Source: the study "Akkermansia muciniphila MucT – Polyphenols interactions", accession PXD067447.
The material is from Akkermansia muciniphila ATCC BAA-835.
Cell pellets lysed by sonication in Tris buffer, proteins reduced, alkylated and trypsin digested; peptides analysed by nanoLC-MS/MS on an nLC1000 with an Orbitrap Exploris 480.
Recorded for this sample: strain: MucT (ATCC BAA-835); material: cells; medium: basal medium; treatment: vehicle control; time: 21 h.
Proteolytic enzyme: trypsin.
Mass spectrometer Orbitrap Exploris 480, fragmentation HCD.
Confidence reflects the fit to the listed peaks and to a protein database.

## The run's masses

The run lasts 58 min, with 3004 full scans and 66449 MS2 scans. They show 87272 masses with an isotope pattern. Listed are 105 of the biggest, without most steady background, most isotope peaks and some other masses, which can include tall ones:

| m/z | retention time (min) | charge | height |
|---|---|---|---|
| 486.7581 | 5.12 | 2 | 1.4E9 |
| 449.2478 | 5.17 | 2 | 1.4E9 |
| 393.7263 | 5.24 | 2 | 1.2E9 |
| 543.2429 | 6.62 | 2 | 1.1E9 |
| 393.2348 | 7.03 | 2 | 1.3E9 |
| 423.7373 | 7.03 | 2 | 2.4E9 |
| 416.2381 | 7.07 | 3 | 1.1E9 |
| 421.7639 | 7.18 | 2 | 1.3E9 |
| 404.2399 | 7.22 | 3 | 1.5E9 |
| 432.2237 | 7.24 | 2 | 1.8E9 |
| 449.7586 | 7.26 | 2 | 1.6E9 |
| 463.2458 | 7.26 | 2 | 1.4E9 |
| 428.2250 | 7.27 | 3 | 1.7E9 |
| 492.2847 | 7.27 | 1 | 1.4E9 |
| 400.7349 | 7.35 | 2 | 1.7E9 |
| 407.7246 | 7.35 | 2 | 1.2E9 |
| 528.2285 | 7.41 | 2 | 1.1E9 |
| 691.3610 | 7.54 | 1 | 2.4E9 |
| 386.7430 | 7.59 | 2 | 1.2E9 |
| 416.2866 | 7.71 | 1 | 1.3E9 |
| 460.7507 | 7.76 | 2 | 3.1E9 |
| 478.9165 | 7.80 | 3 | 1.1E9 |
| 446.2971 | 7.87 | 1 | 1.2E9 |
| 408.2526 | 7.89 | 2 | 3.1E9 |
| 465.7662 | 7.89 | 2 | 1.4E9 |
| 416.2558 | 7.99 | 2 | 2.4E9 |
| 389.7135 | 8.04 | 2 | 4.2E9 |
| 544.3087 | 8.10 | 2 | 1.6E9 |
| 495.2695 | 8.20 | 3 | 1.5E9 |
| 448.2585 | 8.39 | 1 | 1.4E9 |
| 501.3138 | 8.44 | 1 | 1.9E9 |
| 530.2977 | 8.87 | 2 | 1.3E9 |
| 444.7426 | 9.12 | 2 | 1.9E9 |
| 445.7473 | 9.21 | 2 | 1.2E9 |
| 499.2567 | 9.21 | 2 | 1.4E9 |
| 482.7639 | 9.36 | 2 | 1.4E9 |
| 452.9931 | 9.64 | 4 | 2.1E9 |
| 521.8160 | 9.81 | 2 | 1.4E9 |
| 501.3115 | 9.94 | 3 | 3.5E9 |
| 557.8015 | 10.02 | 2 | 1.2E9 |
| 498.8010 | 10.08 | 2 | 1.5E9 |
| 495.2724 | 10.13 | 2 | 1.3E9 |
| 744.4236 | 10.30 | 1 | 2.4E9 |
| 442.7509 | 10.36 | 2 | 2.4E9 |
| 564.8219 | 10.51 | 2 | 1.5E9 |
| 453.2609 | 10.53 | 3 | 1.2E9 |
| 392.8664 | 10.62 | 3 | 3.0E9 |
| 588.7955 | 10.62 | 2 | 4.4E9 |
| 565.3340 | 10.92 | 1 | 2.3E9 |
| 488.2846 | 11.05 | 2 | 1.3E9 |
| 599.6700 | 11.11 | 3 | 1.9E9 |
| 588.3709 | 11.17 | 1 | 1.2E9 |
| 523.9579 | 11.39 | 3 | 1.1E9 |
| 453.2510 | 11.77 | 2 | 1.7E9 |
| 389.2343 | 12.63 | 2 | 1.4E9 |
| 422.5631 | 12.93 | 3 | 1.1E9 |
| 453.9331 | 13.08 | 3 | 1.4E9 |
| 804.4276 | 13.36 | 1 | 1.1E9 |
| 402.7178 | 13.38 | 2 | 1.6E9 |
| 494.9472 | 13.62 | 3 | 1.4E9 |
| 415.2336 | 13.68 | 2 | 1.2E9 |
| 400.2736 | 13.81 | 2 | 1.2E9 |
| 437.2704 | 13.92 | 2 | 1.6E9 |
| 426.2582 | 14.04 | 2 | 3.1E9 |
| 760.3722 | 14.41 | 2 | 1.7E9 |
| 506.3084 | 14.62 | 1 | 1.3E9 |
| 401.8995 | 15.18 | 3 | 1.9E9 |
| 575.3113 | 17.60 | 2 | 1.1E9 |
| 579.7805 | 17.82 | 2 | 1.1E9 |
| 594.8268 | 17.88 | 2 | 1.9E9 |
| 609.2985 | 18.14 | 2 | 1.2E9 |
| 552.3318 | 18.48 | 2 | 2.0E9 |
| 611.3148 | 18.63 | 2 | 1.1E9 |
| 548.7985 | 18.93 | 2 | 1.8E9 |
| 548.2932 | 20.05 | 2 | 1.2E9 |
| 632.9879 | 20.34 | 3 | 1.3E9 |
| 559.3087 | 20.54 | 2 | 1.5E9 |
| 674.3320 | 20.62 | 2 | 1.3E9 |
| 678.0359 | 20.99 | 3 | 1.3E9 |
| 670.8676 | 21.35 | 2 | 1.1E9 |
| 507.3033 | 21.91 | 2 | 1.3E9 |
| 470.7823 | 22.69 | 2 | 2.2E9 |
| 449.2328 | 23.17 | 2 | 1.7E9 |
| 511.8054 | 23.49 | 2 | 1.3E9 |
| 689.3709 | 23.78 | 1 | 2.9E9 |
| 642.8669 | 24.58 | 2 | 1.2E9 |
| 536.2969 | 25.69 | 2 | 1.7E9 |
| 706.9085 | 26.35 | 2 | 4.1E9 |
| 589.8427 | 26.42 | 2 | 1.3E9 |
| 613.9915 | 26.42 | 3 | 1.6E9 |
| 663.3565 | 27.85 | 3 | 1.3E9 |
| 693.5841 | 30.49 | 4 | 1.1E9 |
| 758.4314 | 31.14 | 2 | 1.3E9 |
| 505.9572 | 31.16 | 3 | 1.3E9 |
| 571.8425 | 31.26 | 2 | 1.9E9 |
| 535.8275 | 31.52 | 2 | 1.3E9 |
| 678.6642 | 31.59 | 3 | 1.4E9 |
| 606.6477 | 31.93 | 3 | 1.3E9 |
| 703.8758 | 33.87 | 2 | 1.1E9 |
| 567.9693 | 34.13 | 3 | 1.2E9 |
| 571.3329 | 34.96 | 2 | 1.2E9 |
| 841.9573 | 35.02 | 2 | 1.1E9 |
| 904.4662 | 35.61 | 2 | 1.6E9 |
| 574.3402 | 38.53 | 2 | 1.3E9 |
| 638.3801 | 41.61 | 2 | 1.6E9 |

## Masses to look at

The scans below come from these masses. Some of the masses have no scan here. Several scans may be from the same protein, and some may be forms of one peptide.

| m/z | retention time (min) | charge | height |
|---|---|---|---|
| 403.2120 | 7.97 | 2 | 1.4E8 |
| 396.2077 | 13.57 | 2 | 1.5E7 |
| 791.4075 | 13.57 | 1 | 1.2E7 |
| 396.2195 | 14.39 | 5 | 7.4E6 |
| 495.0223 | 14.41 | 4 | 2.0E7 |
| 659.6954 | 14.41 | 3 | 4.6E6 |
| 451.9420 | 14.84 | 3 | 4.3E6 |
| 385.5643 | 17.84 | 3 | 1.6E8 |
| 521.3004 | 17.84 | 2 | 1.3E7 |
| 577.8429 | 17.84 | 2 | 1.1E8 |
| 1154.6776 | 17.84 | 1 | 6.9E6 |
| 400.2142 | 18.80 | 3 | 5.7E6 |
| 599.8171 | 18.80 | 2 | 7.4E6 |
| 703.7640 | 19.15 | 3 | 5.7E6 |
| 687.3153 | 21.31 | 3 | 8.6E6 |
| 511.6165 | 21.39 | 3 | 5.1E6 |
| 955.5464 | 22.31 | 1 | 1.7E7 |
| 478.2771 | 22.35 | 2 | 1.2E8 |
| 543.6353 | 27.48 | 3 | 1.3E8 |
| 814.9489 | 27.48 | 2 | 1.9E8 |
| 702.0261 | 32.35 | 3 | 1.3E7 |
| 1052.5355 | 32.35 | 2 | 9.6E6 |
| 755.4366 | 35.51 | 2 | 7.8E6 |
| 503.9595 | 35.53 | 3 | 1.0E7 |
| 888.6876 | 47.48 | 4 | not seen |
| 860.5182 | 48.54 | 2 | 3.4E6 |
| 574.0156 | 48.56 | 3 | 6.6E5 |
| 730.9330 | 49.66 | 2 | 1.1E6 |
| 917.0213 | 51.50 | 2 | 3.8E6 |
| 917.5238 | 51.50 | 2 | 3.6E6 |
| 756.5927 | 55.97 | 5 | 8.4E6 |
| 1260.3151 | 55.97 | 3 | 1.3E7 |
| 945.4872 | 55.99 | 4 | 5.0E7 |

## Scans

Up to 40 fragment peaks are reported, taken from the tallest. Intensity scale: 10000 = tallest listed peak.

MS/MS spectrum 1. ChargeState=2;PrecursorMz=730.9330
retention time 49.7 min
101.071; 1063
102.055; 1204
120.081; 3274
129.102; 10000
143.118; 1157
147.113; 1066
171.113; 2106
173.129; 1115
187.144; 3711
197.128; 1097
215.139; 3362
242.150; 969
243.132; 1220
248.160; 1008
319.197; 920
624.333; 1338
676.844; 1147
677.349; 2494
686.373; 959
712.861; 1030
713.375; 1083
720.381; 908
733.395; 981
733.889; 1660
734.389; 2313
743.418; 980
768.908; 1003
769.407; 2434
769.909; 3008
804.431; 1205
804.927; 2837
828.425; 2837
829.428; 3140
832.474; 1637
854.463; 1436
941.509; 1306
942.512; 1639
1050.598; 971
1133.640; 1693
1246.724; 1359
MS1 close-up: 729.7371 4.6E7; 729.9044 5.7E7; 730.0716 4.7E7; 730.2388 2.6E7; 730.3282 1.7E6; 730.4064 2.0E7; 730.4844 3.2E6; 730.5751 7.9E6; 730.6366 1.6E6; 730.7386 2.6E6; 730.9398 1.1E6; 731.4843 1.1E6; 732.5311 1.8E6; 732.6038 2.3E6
Interpretation: TILSTLTETIIAGK 90%
Marked peaks: 102.055 imm(E), 129.102 y1-H2O, 147.113 y1, 187.144 a2, 197.128 b2-H2O, 215.139 b2, 242.150 internal-IAG, 832.474 y8, 942.512 b9-H2O, 1133.640 y11, 1246.724 y12

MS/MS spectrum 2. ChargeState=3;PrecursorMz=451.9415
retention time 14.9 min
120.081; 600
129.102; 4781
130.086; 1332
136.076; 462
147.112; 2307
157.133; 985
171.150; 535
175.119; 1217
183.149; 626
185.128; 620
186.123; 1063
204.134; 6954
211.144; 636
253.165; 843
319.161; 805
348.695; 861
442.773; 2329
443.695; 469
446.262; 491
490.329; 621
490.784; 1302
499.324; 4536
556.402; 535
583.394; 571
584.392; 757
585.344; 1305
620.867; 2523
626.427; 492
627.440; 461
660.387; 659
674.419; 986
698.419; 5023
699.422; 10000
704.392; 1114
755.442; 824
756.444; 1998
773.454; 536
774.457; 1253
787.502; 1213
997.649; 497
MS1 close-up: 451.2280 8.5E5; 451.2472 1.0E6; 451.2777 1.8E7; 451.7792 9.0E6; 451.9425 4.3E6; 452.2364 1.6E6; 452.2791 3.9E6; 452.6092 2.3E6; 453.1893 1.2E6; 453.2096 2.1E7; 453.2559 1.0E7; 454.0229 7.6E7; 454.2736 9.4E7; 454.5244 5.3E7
Interpretation: IAGDPLLEKAKAK 99%
Marked peaks: 129.102 y1-H2O, 130.086 y1-NH3, 147.112 y1, 157.133 a2, 185.128 b2, 446.262 precursor-NH3+++, 499.324 y9++, 585.344 y11++, 620.867 y12++, 674.419 y6, 787.502 y7, 997.649 y9
Probable co-eluting peptide: LRITVDGK [z=2] - 204.134 y2, 319.161 y3, 583.394 b5, 698.419 b6, 755.442 b7

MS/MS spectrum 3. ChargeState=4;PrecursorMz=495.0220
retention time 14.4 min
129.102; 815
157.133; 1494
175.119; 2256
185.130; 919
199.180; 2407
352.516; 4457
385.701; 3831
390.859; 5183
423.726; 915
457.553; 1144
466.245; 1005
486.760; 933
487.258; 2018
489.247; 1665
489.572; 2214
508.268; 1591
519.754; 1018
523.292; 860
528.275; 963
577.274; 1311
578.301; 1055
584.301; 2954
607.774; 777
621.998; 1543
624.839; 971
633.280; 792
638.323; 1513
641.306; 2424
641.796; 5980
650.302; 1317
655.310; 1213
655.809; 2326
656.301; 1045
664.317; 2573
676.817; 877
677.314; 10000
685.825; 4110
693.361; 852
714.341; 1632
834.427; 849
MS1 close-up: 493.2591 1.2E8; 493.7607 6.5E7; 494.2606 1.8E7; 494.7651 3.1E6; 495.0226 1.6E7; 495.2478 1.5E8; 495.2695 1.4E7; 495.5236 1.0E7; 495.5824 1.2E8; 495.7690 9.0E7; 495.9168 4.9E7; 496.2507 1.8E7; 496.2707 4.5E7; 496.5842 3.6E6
Interpretation: LLLDHHANPSLKDKYGR 99%
Marked peaks: 175.119 y1, 199.180 a2, 508.268 y13+++, 523.292 y4, 584.301 y15+++, 621.998 y16+++, 624.839 y11++, 638.323 y5, 693.361 y12++

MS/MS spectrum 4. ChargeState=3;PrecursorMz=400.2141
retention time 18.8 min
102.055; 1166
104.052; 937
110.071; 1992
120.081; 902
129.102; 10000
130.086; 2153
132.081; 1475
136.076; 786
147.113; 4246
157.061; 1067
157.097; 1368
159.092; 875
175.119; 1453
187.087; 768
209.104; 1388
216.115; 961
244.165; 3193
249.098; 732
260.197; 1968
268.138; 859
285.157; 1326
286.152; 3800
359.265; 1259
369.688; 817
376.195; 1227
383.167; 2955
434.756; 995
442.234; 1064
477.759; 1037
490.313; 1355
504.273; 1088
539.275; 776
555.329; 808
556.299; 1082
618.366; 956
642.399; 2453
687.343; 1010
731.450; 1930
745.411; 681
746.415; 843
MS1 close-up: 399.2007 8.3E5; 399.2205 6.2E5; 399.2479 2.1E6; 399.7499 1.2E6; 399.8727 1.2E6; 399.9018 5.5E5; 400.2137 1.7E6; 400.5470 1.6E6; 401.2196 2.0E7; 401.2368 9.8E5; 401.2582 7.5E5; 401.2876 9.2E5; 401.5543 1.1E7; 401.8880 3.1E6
Interpretation: SNEHLQMVLK 99%
Marked peaks: 102.055 imm(E), 104.052 imm(M), 110.071 imm(H), 129.102 y1-H2O, 130.086 y1-NH3, 147.113 y1, 260.197 y2, 359.265 y3, 434.756 y7++, 556.299 y9++, 618.366 y5, 731.450 y6

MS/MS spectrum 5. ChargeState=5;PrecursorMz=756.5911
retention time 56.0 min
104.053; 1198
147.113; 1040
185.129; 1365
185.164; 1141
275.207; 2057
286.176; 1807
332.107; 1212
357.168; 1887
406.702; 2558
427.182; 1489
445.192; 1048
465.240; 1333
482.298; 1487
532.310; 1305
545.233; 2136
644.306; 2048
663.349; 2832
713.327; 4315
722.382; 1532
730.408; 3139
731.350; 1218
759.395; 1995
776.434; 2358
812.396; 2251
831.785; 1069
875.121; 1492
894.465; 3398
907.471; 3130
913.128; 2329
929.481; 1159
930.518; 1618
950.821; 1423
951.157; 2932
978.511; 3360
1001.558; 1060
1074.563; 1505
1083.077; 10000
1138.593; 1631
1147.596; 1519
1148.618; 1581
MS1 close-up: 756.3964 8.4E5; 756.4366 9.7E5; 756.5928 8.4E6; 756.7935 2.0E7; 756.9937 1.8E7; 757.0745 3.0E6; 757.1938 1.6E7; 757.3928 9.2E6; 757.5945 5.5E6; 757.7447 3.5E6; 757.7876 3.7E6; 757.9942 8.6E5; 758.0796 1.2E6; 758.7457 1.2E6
Interpretation: MAEAAAVSVVLDESLQPFMEKIDGVFASLPDKDKK 90%
Marked peaks: 104.053 imm(M), 147.113 y1, 275.207 y2, 332.107 internal-DES, 445.192 internal-LDES, 545.233 b6, 644.306 b7, 713.327 b8-H2O, 722.382 y19+++, 730.408 y6, 731.350 b8, 812.396 b9-H2O, 831.785 y22+++, 913.128 y24+++, 929.481 b10, 930.518 y8, 950.821 y25+++, 951.157 y25+++ isotope, 1001.558 y9, 1074.563 y19-NH3++, 1083.077 y19++, 1138.593 y20-NH3++, 1148.618 y10
Probable co-eluting peptide: AITPVPGGVGPMTIAMLMANTVK [z=3] - 185.129 b2, 286.176 b3, 482.298 b5, 532.310 y5, 663.349 y6, 776.434 y7, 907.471 y8, 978.511 y9

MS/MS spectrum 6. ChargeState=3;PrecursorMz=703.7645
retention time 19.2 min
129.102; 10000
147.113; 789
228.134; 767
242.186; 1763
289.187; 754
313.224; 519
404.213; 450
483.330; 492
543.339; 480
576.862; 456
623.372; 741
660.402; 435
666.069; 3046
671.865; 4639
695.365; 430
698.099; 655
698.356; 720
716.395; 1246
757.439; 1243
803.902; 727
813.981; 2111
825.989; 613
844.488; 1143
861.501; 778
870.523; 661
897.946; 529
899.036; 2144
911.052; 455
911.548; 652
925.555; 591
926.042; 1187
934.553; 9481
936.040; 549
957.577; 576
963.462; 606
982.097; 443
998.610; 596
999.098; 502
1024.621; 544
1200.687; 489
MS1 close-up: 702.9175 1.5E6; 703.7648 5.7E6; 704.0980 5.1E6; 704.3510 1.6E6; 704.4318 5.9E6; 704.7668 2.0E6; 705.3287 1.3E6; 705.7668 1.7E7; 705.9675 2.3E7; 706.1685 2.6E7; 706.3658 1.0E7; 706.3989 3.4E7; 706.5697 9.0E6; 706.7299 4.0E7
Interpretation: LKLGIARLLLDHHANPSLK 55%
Marked peaks: 129.102 y1-H2O, 147.113 y1, 242.186 b2, 623.372 y17+++, 666.069 y18+++, 698.099 precursor-NH3+++, 757.439 y13++, 925.555 b17++, 926.042 y17-NH3++, 934.553 y17++, 982.097 b18++, 998.610 y18++

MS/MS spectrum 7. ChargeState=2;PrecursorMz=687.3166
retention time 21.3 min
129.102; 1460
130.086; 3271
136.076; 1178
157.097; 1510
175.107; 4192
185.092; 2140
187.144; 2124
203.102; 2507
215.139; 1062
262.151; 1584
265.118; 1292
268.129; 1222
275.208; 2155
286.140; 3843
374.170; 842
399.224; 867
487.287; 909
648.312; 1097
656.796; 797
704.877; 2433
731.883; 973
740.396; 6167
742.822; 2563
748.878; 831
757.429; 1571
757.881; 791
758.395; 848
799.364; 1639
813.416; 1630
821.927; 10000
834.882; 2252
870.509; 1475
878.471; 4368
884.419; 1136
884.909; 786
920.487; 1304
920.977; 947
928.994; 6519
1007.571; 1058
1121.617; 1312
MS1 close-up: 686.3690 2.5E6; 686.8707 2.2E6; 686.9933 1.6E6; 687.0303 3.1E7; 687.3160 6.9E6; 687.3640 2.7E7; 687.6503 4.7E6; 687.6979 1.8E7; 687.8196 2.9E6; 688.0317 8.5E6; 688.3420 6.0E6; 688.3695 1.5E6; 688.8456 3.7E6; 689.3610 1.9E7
Interpretation: not identified

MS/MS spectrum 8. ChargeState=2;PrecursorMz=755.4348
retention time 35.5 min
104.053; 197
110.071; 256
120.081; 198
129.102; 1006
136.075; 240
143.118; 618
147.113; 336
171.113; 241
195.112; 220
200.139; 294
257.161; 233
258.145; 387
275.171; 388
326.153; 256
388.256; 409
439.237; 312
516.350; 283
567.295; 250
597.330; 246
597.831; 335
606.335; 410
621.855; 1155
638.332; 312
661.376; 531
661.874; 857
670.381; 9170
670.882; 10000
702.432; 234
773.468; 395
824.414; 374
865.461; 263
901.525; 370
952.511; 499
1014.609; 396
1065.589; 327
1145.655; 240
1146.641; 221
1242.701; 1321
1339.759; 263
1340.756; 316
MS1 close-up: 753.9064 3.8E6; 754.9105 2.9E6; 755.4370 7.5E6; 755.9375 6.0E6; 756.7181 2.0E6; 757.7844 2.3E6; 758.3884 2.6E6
Interpretation: GLPPMLQAWKLQK 99%
Marked peaks: 104.053 imm(M), 129.102 y1-H2O, 143.118 a2, 147.113 y1, 171.113 b2, 195.112 internal-PP, 257.161 y2-H2O, 258.145 y2-NH3, 275.171 y2, 326.153 internal-PPM, 388.256 y3, 439.237 internal-LPPM, 516.350 y4, 567.295 internal-PPMLQ, 621.855 y10++, 638.332 internal-PPMLQA, 661.874 y11-NH3++, 670.381 y11++, 670.882 y11++ isotope, 702.432 y5, 773.468 y6, 901.525 y7, 1014.609 y8, 1145.655 y9, 1242.701 y10, 1339.759 y11, 1340.756 y11 isotope

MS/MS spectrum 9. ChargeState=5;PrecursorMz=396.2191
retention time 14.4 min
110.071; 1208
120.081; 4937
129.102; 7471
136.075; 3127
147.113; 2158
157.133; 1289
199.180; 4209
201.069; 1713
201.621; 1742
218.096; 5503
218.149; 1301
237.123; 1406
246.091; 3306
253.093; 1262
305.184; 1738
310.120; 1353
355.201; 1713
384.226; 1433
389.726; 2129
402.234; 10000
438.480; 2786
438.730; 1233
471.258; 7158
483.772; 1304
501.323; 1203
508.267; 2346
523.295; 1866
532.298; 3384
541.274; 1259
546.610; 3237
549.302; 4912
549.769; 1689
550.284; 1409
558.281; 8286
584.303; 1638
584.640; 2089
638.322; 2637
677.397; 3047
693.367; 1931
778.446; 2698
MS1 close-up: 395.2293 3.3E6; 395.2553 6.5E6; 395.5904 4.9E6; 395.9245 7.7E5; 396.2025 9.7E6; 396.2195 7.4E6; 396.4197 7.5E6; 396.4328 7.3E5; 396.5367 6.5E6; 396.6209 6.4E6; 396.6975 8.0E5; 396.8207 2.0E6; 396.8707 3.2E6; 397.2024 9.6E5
Same neutral mass as scan 3, in a different charge state and at about the same time. Shared peaks include scan 3's y4, y5, y12++, y13+++ and y15+++.
Interpretation: LLLDHHANPSLKDKYGR 99%
Marked peaks: 110.071 imm(H), 136.075 imm(Y), 199.180 a2, 355.201 y9+++, 483.772 y8++, 508.267 y13+++, 523.295 y4, 532.298 y9++, 541.274 b10-NH3++, 546.610 y14+++, 584.303 y15+++, 584.640 y15+++ isotope, 638.322 y5, 693.367 y12++

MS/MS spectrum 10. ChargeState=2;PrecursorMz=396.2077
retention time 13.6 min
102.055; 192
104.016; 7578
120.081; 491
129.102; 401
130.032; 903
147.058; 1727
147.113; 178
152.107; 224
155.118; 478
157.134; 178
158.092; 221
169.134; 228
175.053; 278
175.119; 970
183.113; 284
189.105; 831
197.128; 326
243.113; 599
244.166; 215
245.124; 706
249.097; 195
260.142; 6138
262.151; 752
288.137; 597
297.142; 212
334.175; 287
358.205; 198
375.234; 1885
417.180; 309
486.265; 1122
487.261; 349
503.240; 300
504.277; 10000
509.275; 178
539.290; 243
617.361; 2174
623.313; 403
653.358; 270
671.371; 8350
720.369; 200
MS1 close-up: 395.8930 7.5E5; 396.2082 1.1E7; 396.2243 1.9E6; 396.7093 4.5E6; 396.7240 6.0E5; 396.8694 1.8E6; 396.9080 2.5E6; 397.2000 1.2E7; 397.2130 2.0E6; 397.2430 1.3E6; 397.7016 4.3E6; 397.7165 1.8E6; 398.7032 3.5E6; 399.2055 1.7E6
Interpretation: ACITVER 95%
Marked peaks: 102.055 imm(E), 147.058 a2, 158.092 y1-NH3, 175.053 b2, 175.119 y1, 260.142 a3, 288.137 b3, 486.265 y4-H2O, 504.277 y4, 617.361 y5, 720.369 y6

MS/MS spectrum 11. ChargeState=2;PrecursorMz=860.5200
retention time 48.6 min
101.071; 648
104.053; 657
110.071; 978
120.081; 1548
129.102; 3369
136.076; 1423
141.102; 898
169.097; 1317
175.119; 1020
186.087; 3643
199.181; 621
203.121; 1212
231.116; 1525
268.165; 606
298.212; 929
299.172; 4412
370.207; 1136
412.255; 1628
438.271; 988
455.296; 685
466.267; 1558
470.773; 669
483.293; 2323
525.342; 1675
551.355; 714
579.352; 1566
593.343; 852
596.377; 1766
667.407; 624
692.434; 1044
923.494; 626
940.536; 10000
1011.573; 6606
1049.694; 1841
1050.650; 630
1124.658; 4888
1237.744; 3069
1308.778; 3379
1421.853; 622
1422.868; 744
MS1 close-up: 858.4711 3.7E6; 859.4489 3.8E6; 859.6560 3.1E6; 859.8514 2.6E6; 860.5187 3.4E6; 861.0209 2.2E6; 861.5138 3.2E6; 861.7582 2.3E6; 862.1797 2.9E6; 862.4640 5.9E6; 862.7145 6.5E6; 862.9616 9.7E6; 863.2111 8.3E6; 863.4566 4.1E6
Interpretation: ANLLALLAPHIALAYR 99%
Marked peaks: 110.071 imm(H), 136.076 imm(Y), 141.102 internal-AP-CO, 169.097 internal-AP, 175.119 y1, 186.087 b2, 298.212 internal-LLA, 299.172 b3, 412.255 b4, 455.296 a5, 466.267 b5-NH3, 470.773 y8++, 483.293 b5, 579.352 b6-NH3, 593.343 y5, 596.377 b6, 692.434 b7-NH3, 940.536 y8, 1011.573 y9, 1124.658 y10, 1237.744 y11, 1308.778 y12, 1421.853 y13, 1422.868 y13 isotope

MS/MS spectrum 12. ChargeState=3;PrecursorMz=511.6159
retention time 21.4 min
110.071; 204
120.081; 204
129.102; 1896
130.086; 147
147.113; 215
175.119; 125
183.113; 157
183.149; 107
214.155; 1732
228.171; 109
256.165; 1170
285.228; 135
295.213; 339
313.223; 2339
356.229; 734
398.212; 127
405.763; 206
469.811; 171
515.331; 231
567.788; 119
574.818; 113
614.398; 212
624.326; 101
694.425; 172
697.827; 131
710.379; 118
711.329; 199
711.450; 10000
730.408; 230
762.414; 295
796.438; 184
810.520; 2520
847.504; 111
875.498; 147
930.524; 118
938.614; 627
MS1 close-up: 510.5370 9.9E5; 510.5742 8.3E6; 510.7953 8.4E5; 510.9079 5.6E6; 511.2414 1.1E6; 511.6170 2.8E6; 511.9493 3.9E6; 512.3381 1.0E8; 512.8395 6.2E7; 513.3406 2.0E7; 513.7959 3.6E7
Against scan 5, this peptide measures about 2246.09 Da lighter. Recurring here: that scan's y1, y6 and y8.
Interpretation: IDGVFASLPDKDKK 90%
Marked peaks: 120.081 imm(F), 129.102 y1-H2O, 130.086 y1-NH3, 147.113 y1, 574.818 y10++, 710.379 y13++, 730.408 y6, 930.524 y8

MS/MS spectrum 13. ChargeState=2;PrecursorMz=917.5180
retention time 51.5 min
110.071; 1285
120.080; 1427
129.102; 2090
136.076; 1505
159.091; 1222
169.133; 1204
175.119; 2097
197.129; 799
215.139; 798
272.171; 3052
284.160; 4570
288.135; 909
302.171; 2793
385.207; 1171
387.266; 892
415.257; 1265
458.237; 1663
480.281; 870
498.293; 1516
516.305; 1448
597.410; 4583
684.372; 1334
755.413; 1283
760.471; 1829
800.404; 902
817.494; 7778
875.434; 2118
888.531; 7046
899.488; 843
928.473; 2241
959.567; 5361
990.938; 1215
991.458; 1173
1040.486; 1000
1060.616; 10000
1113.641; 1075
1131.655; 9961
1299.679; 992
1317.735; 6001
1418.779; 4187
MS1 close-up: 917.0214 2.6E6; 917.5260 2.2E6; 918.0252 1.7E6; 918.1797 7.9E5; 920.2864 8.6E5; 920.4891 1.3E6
Interpretation: TSLLTWATAAGYPLLVR picked at isotope +1 99%
Marked peaks: 136.076 imm(Y), 159.091 imm(W), 175.119 y1, 197.129 internal-LT-H2O, 215.139 internal-LT, 284.160 b3-H2O, 288.135 internal-TW, 302.171 b3, 415.257 b4, 498.293 b5-H2O, 516.305 b5, 597.410 y5, 684.372 b6-H2O, 755.413 b7-H2O, 760.471 y6, 817.494 y7, 888.531 y8, 959.567 y9, 1060.616 y10, 1113.641 y11-H2O, 1131.655 y11, 1317.735 y12, 1418.779 y13

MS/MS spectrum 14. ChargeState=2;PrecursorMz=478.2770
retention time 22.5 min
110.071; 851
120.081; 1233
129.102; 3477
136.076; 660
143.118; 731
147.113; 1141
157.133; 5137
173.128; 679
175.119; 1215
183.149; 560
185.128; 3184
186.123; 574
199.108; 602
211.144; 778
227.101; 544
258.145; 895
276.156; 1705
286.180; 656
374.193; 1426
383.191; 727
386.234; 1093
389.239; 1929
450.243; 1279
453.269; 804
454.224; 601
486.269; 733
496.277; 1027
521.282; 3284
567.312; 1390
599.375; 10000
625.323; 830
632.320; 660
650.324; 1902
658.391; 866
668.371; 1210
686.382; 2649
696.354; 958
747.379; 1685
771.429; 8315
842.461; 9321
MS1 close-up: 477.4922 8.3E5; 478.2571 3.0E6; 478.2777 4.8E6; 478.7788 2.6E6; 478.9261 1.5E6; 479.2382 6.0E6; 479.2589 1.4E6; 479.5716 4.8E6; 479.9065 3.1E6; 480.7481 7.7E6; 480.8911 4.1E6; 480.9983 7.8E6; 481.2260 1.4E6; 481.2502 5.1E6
Compared with scan 2, this peptide measures about 398.26 Da lighter. Recurring here: scan 2's b2 and y1. Shifted by that mass: that scan's y6 to 276.156 (y2 here), y7 to 389.239 (y3 here), y9 to 599.375 (y5 here).
Interpretation: IAGDPLLEK 99%
Marked peaks: 129.102 y1-H2O, 147.113 y1, 157.133 a2, 183.149 internal-PL-CO, 185.128 b2, 211.144 internal-PL, 258.145 y2-H2O, 276.156 y2, 383.191 internal-GDPL, 389.239 y3, 453.269 internal-PLLE, 454.224 b5, 567.312 b6, 599.375 y5, 771.429 y7, 842.461 y8
Probable co-eluting peptide: SIREISPEAFQR [z=3] - 175.119 y1, 450.243 y3, 486.269 b4, 521.282 y4, 650.324 y5, 686.382 b6, 747.379 y6

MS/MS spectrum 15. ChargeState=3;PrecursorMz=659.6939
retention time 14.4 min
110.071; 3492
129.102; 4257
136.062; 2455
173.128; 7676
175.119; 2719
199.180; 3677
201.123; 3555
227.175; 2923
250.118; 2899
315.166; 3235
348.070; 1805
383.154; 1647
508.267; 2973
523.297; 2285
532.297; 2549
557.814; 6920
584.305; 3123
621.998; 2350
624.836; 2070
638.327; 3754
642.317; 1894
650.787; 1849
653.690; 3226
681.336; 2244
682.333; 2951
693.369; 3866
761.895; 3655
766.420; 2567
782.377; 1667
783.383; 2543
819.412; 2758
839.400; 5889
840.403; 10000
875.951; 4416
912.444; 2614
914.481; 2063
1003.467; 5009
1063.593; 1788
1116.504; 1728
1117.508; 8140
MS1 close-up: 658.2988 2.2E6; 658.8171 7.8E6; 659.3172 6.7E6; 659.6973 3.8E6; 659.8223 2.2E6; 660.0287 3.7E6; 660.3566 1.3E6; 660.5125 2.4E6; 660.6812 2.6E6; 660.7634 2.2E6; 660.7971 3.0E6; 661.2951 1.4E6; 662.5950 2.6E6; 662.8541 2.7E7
Same neutral mass as scan 9, at another charge and at about the same time. Shared peaks include that scan's y4, y5, y9++, y12++ and y15+++.
Interpretation: LLLDHHANPSLKDKYGR 99%
Marked peaks: 110.071 imm(H), 175.119 y1, 199.180 a2, 227.175 b2, 523.297 y4, 532.297 y9++, 584.305 y15+++, 621.998 y16+++, 624.836 y11++, 638.327 y5, 653.690 precursor-H2O+++, 693.369 y12++, 761.895 y13++, 766.420 y6, 819.412 y14++, 875.951 y15++, 914.481 b8, 1063.593 y9
Probable co-eluting peptide: TVNYGTGSYQAR [z=2] - 201.123 b2, 315.166 b3, 782.377 y7, 839.400 y8, 1116.504 y10

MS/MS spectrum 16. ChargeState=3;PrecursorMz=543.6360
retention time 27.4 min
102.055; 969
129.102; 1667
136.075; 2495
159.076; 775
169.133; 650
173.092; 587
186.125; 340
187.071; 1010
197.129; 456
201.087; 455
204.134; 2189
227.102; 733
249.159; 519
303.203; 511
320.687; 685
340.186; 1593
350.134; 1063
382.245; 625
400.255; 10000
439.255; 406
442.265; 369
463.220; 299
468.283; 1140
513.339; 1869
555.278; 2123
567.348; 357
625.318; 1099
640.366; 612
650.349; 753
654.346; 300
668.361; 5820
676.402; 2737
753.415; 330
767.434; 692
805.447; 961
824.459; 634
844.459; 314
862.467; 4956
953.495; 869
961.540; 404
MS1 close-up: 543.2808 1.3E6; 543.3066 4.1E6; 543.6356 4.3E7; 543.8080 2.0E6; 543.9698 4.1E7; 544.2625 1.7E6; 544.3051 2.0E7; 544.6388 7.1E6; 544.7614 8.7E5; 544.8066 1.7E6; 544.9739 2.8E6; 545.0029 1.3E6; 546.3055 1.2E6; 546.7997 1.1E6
Interpretation: AEKPEIVGEYLPVGK 99%
Marked peaks: 102.055 imm(E), 129.102 y1-H2O, 136.075 imm(Y), 159.076 internal-GE-CO, 169.133 internal-PV-CO, 173.092 a2, 186.125 y2-H2O, 187.071 internal-GE, 197.129 internal-PV, 201.087 b2, 204.134 y2, 227.102 internal-PE, 303.203 y3, 340.186 internal-PEI, 350.134 internal-GEY, 382.245 y4-H2O, 400.255 y4, 439.255 internal-PEIV, 463.220 internal-GEYL, 468.283 internal-KPEI, 513.339 y5, 555.278 b5, 625.318 internal-PEIVGE, 640.366 a6, 650.349 b6-H2O, 668.361 b6, 676.402 y6, 767.434 b7, 805.447 y7, 824.459 b8, 844.459 y8-H2O, 862.467 y8, 953.495 b9, 961.540 y9

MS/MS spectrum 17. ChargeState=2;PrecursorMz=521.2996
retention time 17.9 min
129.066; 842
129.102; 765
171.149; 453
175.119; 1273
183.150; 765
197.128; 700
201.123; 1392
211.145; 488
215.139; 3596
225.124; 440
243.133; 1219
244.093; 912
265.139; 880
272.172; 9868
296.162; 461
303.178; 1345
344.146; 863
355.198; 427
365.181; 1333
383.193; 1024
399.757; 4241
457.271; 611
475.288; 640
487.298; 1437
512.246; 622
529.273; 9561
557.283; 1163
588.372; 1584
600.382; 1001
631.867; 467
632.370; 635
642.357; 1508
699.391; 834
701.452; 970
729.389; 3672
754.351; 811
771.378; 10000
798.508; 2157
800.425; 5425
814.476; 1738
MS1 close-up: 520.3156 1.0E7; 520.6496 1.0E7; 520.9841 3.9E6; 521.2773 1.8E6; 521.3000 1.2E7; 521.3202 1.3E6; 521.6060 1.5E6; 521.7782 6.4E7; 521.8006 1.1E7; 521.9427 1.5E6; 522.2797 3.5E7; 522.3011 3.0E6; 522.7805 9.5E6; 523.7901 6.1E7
Interpretation: AGDPLLEKAK 99%
Marked peaks: 129.066 b2, 129.102 y1-H2O, 201.123 y2-NH3, 244.093 b3, 399.757 y7++, 457.271 y8++, 475.288 y4, 588.372 y5, 701.452 y6, 798.508 y7

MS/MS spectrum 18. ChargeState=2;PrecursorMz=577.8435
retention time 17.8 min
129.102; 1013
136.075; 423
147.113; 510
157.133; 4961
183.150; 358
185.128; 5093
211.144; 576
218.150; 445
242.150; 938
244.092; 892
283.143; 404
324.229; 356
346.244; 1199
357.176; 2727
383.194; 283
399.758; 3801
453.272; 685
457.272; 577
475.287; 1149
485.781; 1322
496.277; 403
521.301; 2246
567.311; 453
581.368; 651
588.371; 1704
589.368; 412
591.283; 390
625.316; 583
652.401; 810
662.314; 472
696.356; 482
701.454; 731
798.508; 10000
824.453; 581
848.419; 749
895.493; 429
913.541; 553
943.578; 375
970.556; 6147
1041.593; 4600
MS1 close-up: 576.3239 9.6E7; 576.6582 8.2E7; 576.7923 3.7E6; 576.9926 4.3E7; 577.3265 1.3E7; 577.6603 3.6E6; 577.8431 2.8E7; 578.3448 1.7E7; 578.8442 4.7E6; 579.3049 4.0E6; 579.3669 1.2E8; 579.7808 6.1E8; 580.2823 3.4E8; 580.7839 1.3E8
Against scan 17, the neutral mass is about 113.09 Da heavier. The two peak together, so the shorter may have broken off the longer in the ion source. Shared peaks include scan 17's y4, y5, y6, y7, y7++ and y8++. Moved by the same mass: scan 17's b2 to 242.150 (b3 here), b3 to 357.176 (b4 here).
Interpretation: IAGDPLLEKAK 99%
Marked peaks: 129.102 y1-H2O, 147.113 y1, 157.133 a2, 183.150 internal-PL-CO, 185.128 b2, 211.144 internal-PL, 218.150 y2, 242.150 b3, 244.092 internal-AGD, 324.229 internal-PLL, 346.244 y3, 357.176 b4, 383.194 internal-GDPL, 399.758 y7++, 453.272 internal-PLLE, 457.272 y8++, 475.287 y4, 485.781 y9++, 496.277 b10-NH3++, 521.301 y10++, 567.311 b6, 581.368 internal-PLLEK, 588.371 y5, 652.401 internal-PLLEKA, 701.454 y6, 798.508 y7, 913.541 y8, 970.556 y9, 1041.593 y10

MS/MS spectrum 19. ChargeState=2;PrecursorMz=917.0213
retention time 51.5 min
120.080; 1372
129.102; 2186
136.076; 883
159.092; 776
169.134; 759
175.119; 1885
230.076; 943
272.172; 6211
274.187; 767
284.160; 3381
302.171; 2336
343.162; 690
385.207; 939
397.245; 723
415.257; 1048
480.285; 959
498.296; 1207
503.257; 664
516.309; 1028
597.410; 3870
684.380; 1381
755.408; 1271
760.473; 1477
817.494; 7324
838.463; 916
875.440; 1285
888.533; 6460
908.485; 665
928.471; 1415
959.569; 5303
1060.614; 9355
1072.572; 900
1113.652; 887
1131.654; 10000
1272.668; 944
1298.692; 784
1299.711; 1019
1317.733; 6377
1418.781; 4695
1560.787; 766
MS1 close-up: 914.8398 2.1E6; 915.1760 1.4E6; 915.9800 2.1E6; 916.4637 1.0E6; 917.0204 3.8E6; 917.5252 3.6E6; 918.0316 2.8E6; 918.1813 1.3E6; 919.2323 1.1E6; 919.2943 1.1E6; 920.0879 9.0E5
Interpretation: TSLLTWATAAGYPLLVR 99%
Marked peaks: 136.076 imm(Y), 159.092 imm(W), 175.119 y1, 274.187 y2, 284.160 b3-H2O, 302.171 b3, 397.245 b4-H2O, 415.257 b4, 480.285 y9++, 498.296 b5-H2O, 516.309 b5, 597.410 y5, 684.380 b6-H2O, 755.408 b7-H2O, 760.473 y6, 817.494 y7, 888.533 y8, 959.569 y9, 1060.614 y10, 1113.652 y11-H2O, 1131.654 y11, 1299.711 y12-H2O, 1317.733 y12, 1418.781 y13

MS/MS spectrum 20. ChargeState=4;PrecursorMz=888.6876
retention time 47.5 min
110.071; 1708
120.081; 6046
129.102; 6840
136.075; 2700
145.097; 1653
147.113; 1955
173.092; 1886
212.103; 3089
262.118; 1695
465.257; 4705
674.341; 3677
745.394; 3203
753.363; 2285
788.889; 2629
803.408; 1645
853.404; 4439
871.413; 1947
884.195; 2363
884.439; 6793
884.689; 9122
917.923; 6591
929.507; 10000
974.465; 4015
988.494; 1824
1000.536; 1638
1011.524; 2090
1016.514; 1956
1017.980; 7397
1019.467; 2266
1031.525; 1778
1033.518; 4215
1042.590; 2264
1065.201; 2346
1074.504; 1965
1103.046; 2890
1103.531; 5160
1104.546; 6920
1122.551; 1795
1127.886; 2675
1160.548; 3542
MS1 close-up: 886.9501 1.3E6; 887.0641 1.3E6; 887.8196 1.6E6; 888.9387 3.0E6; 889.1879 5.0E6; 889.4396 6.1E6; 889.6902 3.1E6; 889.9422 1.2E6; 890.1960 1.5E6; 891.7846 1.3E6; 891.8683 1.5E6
Interpretation: FNEMERLLAKDGLSLEEASAEAMEARWQQAK 99%
Marked peaks: 120.081 imm(F), 129.102 y1-H2O, 147.113 y1, 262.118 b2, 674.341 b11++, 753.363 y13++, 853.404 y15++, 917.923 y16++, 974.465 y17++, 988.494 b17++, 1017.980 y18++, 1033.518 b8, 1103.046 b20++, 1104.546 b9, 1160.548 y21++

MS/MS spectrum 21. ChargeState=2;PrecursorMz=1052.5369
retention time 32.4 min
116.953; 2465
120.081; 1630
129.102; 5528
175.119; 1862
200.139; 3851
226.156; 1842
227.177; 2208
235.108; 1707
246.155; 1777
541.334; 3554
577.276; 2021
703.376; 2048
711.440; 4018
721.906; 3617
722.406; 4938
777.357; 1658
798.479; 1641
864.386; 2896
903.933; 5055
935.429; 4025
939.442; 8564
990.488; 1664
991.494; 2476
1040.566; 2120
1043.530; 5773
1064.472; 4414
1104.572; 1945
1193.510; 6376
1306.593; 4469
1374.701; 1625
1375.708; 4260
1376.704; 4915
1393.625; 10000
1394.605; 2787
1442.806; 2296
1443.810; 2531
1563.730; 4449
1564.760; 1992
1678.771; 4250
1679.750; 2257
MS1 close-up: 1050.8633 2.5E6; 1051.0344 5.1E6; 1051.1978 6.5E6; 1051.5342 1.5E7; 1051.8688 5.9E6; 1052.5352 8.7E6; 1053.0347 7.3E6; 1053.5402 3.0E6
Interpretation: LLAKDGLSLEEASAEAMEAR 99%
Marked peaks: 175.119 y1, 200.139 internal-AK, 227.177 b2, 246.155 y2, 541.334 b5, 577.276 y5, 711.440 b7, 777.357 y7, 798.479 b8, 864.386 y8, 903.933 y17++, 935.429 y9, 939.442 y18++, 1043.530 precursor-H2O++, 1064.472 y10, 1193.510 y11, 1306.593 y12, 1393.625 y13, 1563.730 y15, 1678.771 y16

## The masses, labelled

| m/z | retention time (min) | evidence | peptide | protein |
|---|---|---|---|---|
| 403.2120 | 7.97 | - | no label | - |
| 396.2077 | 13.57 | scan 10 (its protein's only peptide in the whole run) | ACITVER | Uncharacterized protein (A0A6N2S653) (rests on one peptide) |
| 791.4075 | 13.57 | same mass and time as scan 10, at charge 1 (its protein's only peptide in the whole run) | ACITVER | Uncharacterized protein (A0A6N2S653) (rests on one peptide) |
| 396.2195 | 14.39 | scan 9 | LLLDHHANPSLKDKYGR | Ankyrin (B2ULI2) |
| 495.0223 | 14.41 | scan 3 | LLLDHHANPSLKDKYGR | Ankyrin (B2ULI2) |
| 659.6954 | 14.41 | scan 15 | LLLDHHANPSLKDKYGR | Ankyrin (B2ULI2) |
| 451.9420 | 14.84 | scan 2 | IAGDPLLEKAKAK | Uncharacterized protein (B2UNU4) |
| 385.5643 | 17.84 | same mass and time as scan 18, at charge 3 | IAGDPLLEKAK | Uncharacterized protein (B2UNU4) |
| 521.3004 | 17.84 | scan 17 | AGDPLLEKAK | Uncharacterized protein (B2UNU4) |
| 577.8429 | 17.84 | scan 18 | IAGDPLLEKAK | Uncharacterized protein (B2UNU4) |
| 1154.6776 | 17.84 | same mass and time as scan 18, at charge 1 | IAGDPLLEKAK | Uncharacterized protein (B2UNU4) |
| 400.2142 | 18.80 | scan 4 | SNEHLQMVLK | Ankyrin (B2ULI2) |
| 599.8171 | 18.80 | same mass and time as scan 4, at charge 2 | SNEHLQMVLK | Ankyrin (B2ULI2) |
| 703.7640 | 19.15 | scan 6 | LKLGIARLLLDHHANPSLK (uncertain) | Ankyrin (B2ULI2), if the peptide is right |
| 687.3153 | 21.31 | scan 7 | no label | - |
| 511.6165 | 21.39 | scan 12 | IDGVFASLPDKDKK | Uncharacterized protein (B2UNU4) |
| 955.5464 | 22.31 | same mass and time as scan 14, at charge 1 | IAGDPLLEK | Uncharacterized protein (B2UNU4) |
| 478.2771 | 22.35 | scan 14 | IAGDPLLEK | Uncharacterized protein (B2UNU4) |
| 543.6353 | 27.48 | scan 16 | AEKPEIVGEYLPVGK | Uncharacterized protein (B2UNU4) |
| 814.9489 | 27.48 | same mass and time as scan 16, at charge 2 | AEKPEIVGEYLPVGK | Uncharacterized protein (B2UNU4) |
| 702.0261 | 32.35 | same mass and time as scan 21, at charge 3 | LLAKDGLSLEEASAEAMEAR | MazG family protein (B2UPD1) |
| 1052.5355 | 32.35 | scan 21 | LLAKDGLSLEEASAEAMEAR | MazG family protein (B2UPD1) |
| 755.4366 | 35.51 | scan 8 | GLPPMLQAWKLQK | MazG family protein (B2UPD1) |
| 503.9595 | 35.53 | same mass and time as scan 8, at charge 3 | GLPPMLQAWKLQK | MazG family protein (B2UPD1) |
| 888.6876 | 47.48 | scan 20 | FNEMERLLAKDGLSLEEASAEAMEARWQQAK | MazG family protein (B2UPD1) |
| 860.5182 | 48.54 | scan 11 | ANLLALLAPHIALAYR | recF |
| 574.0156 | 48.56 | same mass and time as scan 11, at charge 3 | ANLLALLAPHIALAYR | recF |
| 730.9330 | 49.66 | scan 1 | TILSTLTETIIAGK | Uncharacterized protein (B2UNU4) |
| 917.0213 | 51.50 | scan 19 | TSLLTWATAAGYPLLVR | Ankyrin (B2ULI2) |
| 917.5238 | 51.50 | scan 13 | TSLLTWATAAGYPLLVR picked at isotope +1 | Ankyrin (B2ULI2) |
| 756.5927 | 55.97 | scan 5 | MAEAAAVSVVLDESLQPFMEKIDGVFASLPDKDKK | Uncharacterized protein (B2UNU4) |
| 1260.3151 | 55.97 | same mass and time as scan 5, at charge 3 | MAEAAAVSVVLDESLQPFMEKIDGVFASLPDKDKK | Uncharacterized protein (B2UNU4) |
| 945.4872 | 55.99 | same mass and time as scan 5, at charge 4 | MAEAAAVSVVLDESLQPFMEKIDGVFASLPDKDKK | Uncharacterized protein (B2UNU4) |

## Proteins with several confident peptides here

- Scans 1, 2, 5, 12, 14, 16, 17 and 18: 8 peptides of Uncharacterized protein (Amuc_0476, B2UNU4). These scans cover residues 74-123, 239-252 and 289-301 of its 304 residues.
- Scans 3, 4, 9, 13, 15 and 19: 3 peptides of Ankyrin (Amuc_1548, B2ULI2). These scans cover residues 256-272, 402-418 and 428-437 of its 453 residues. Scan 6 may belong here too.
- Scans 8, 20 and 21: 3 peptides of MazG family protein (Amuc_0571, B2UPD1). These scans cover residues 148-160 and 236-266 of its 269 residues.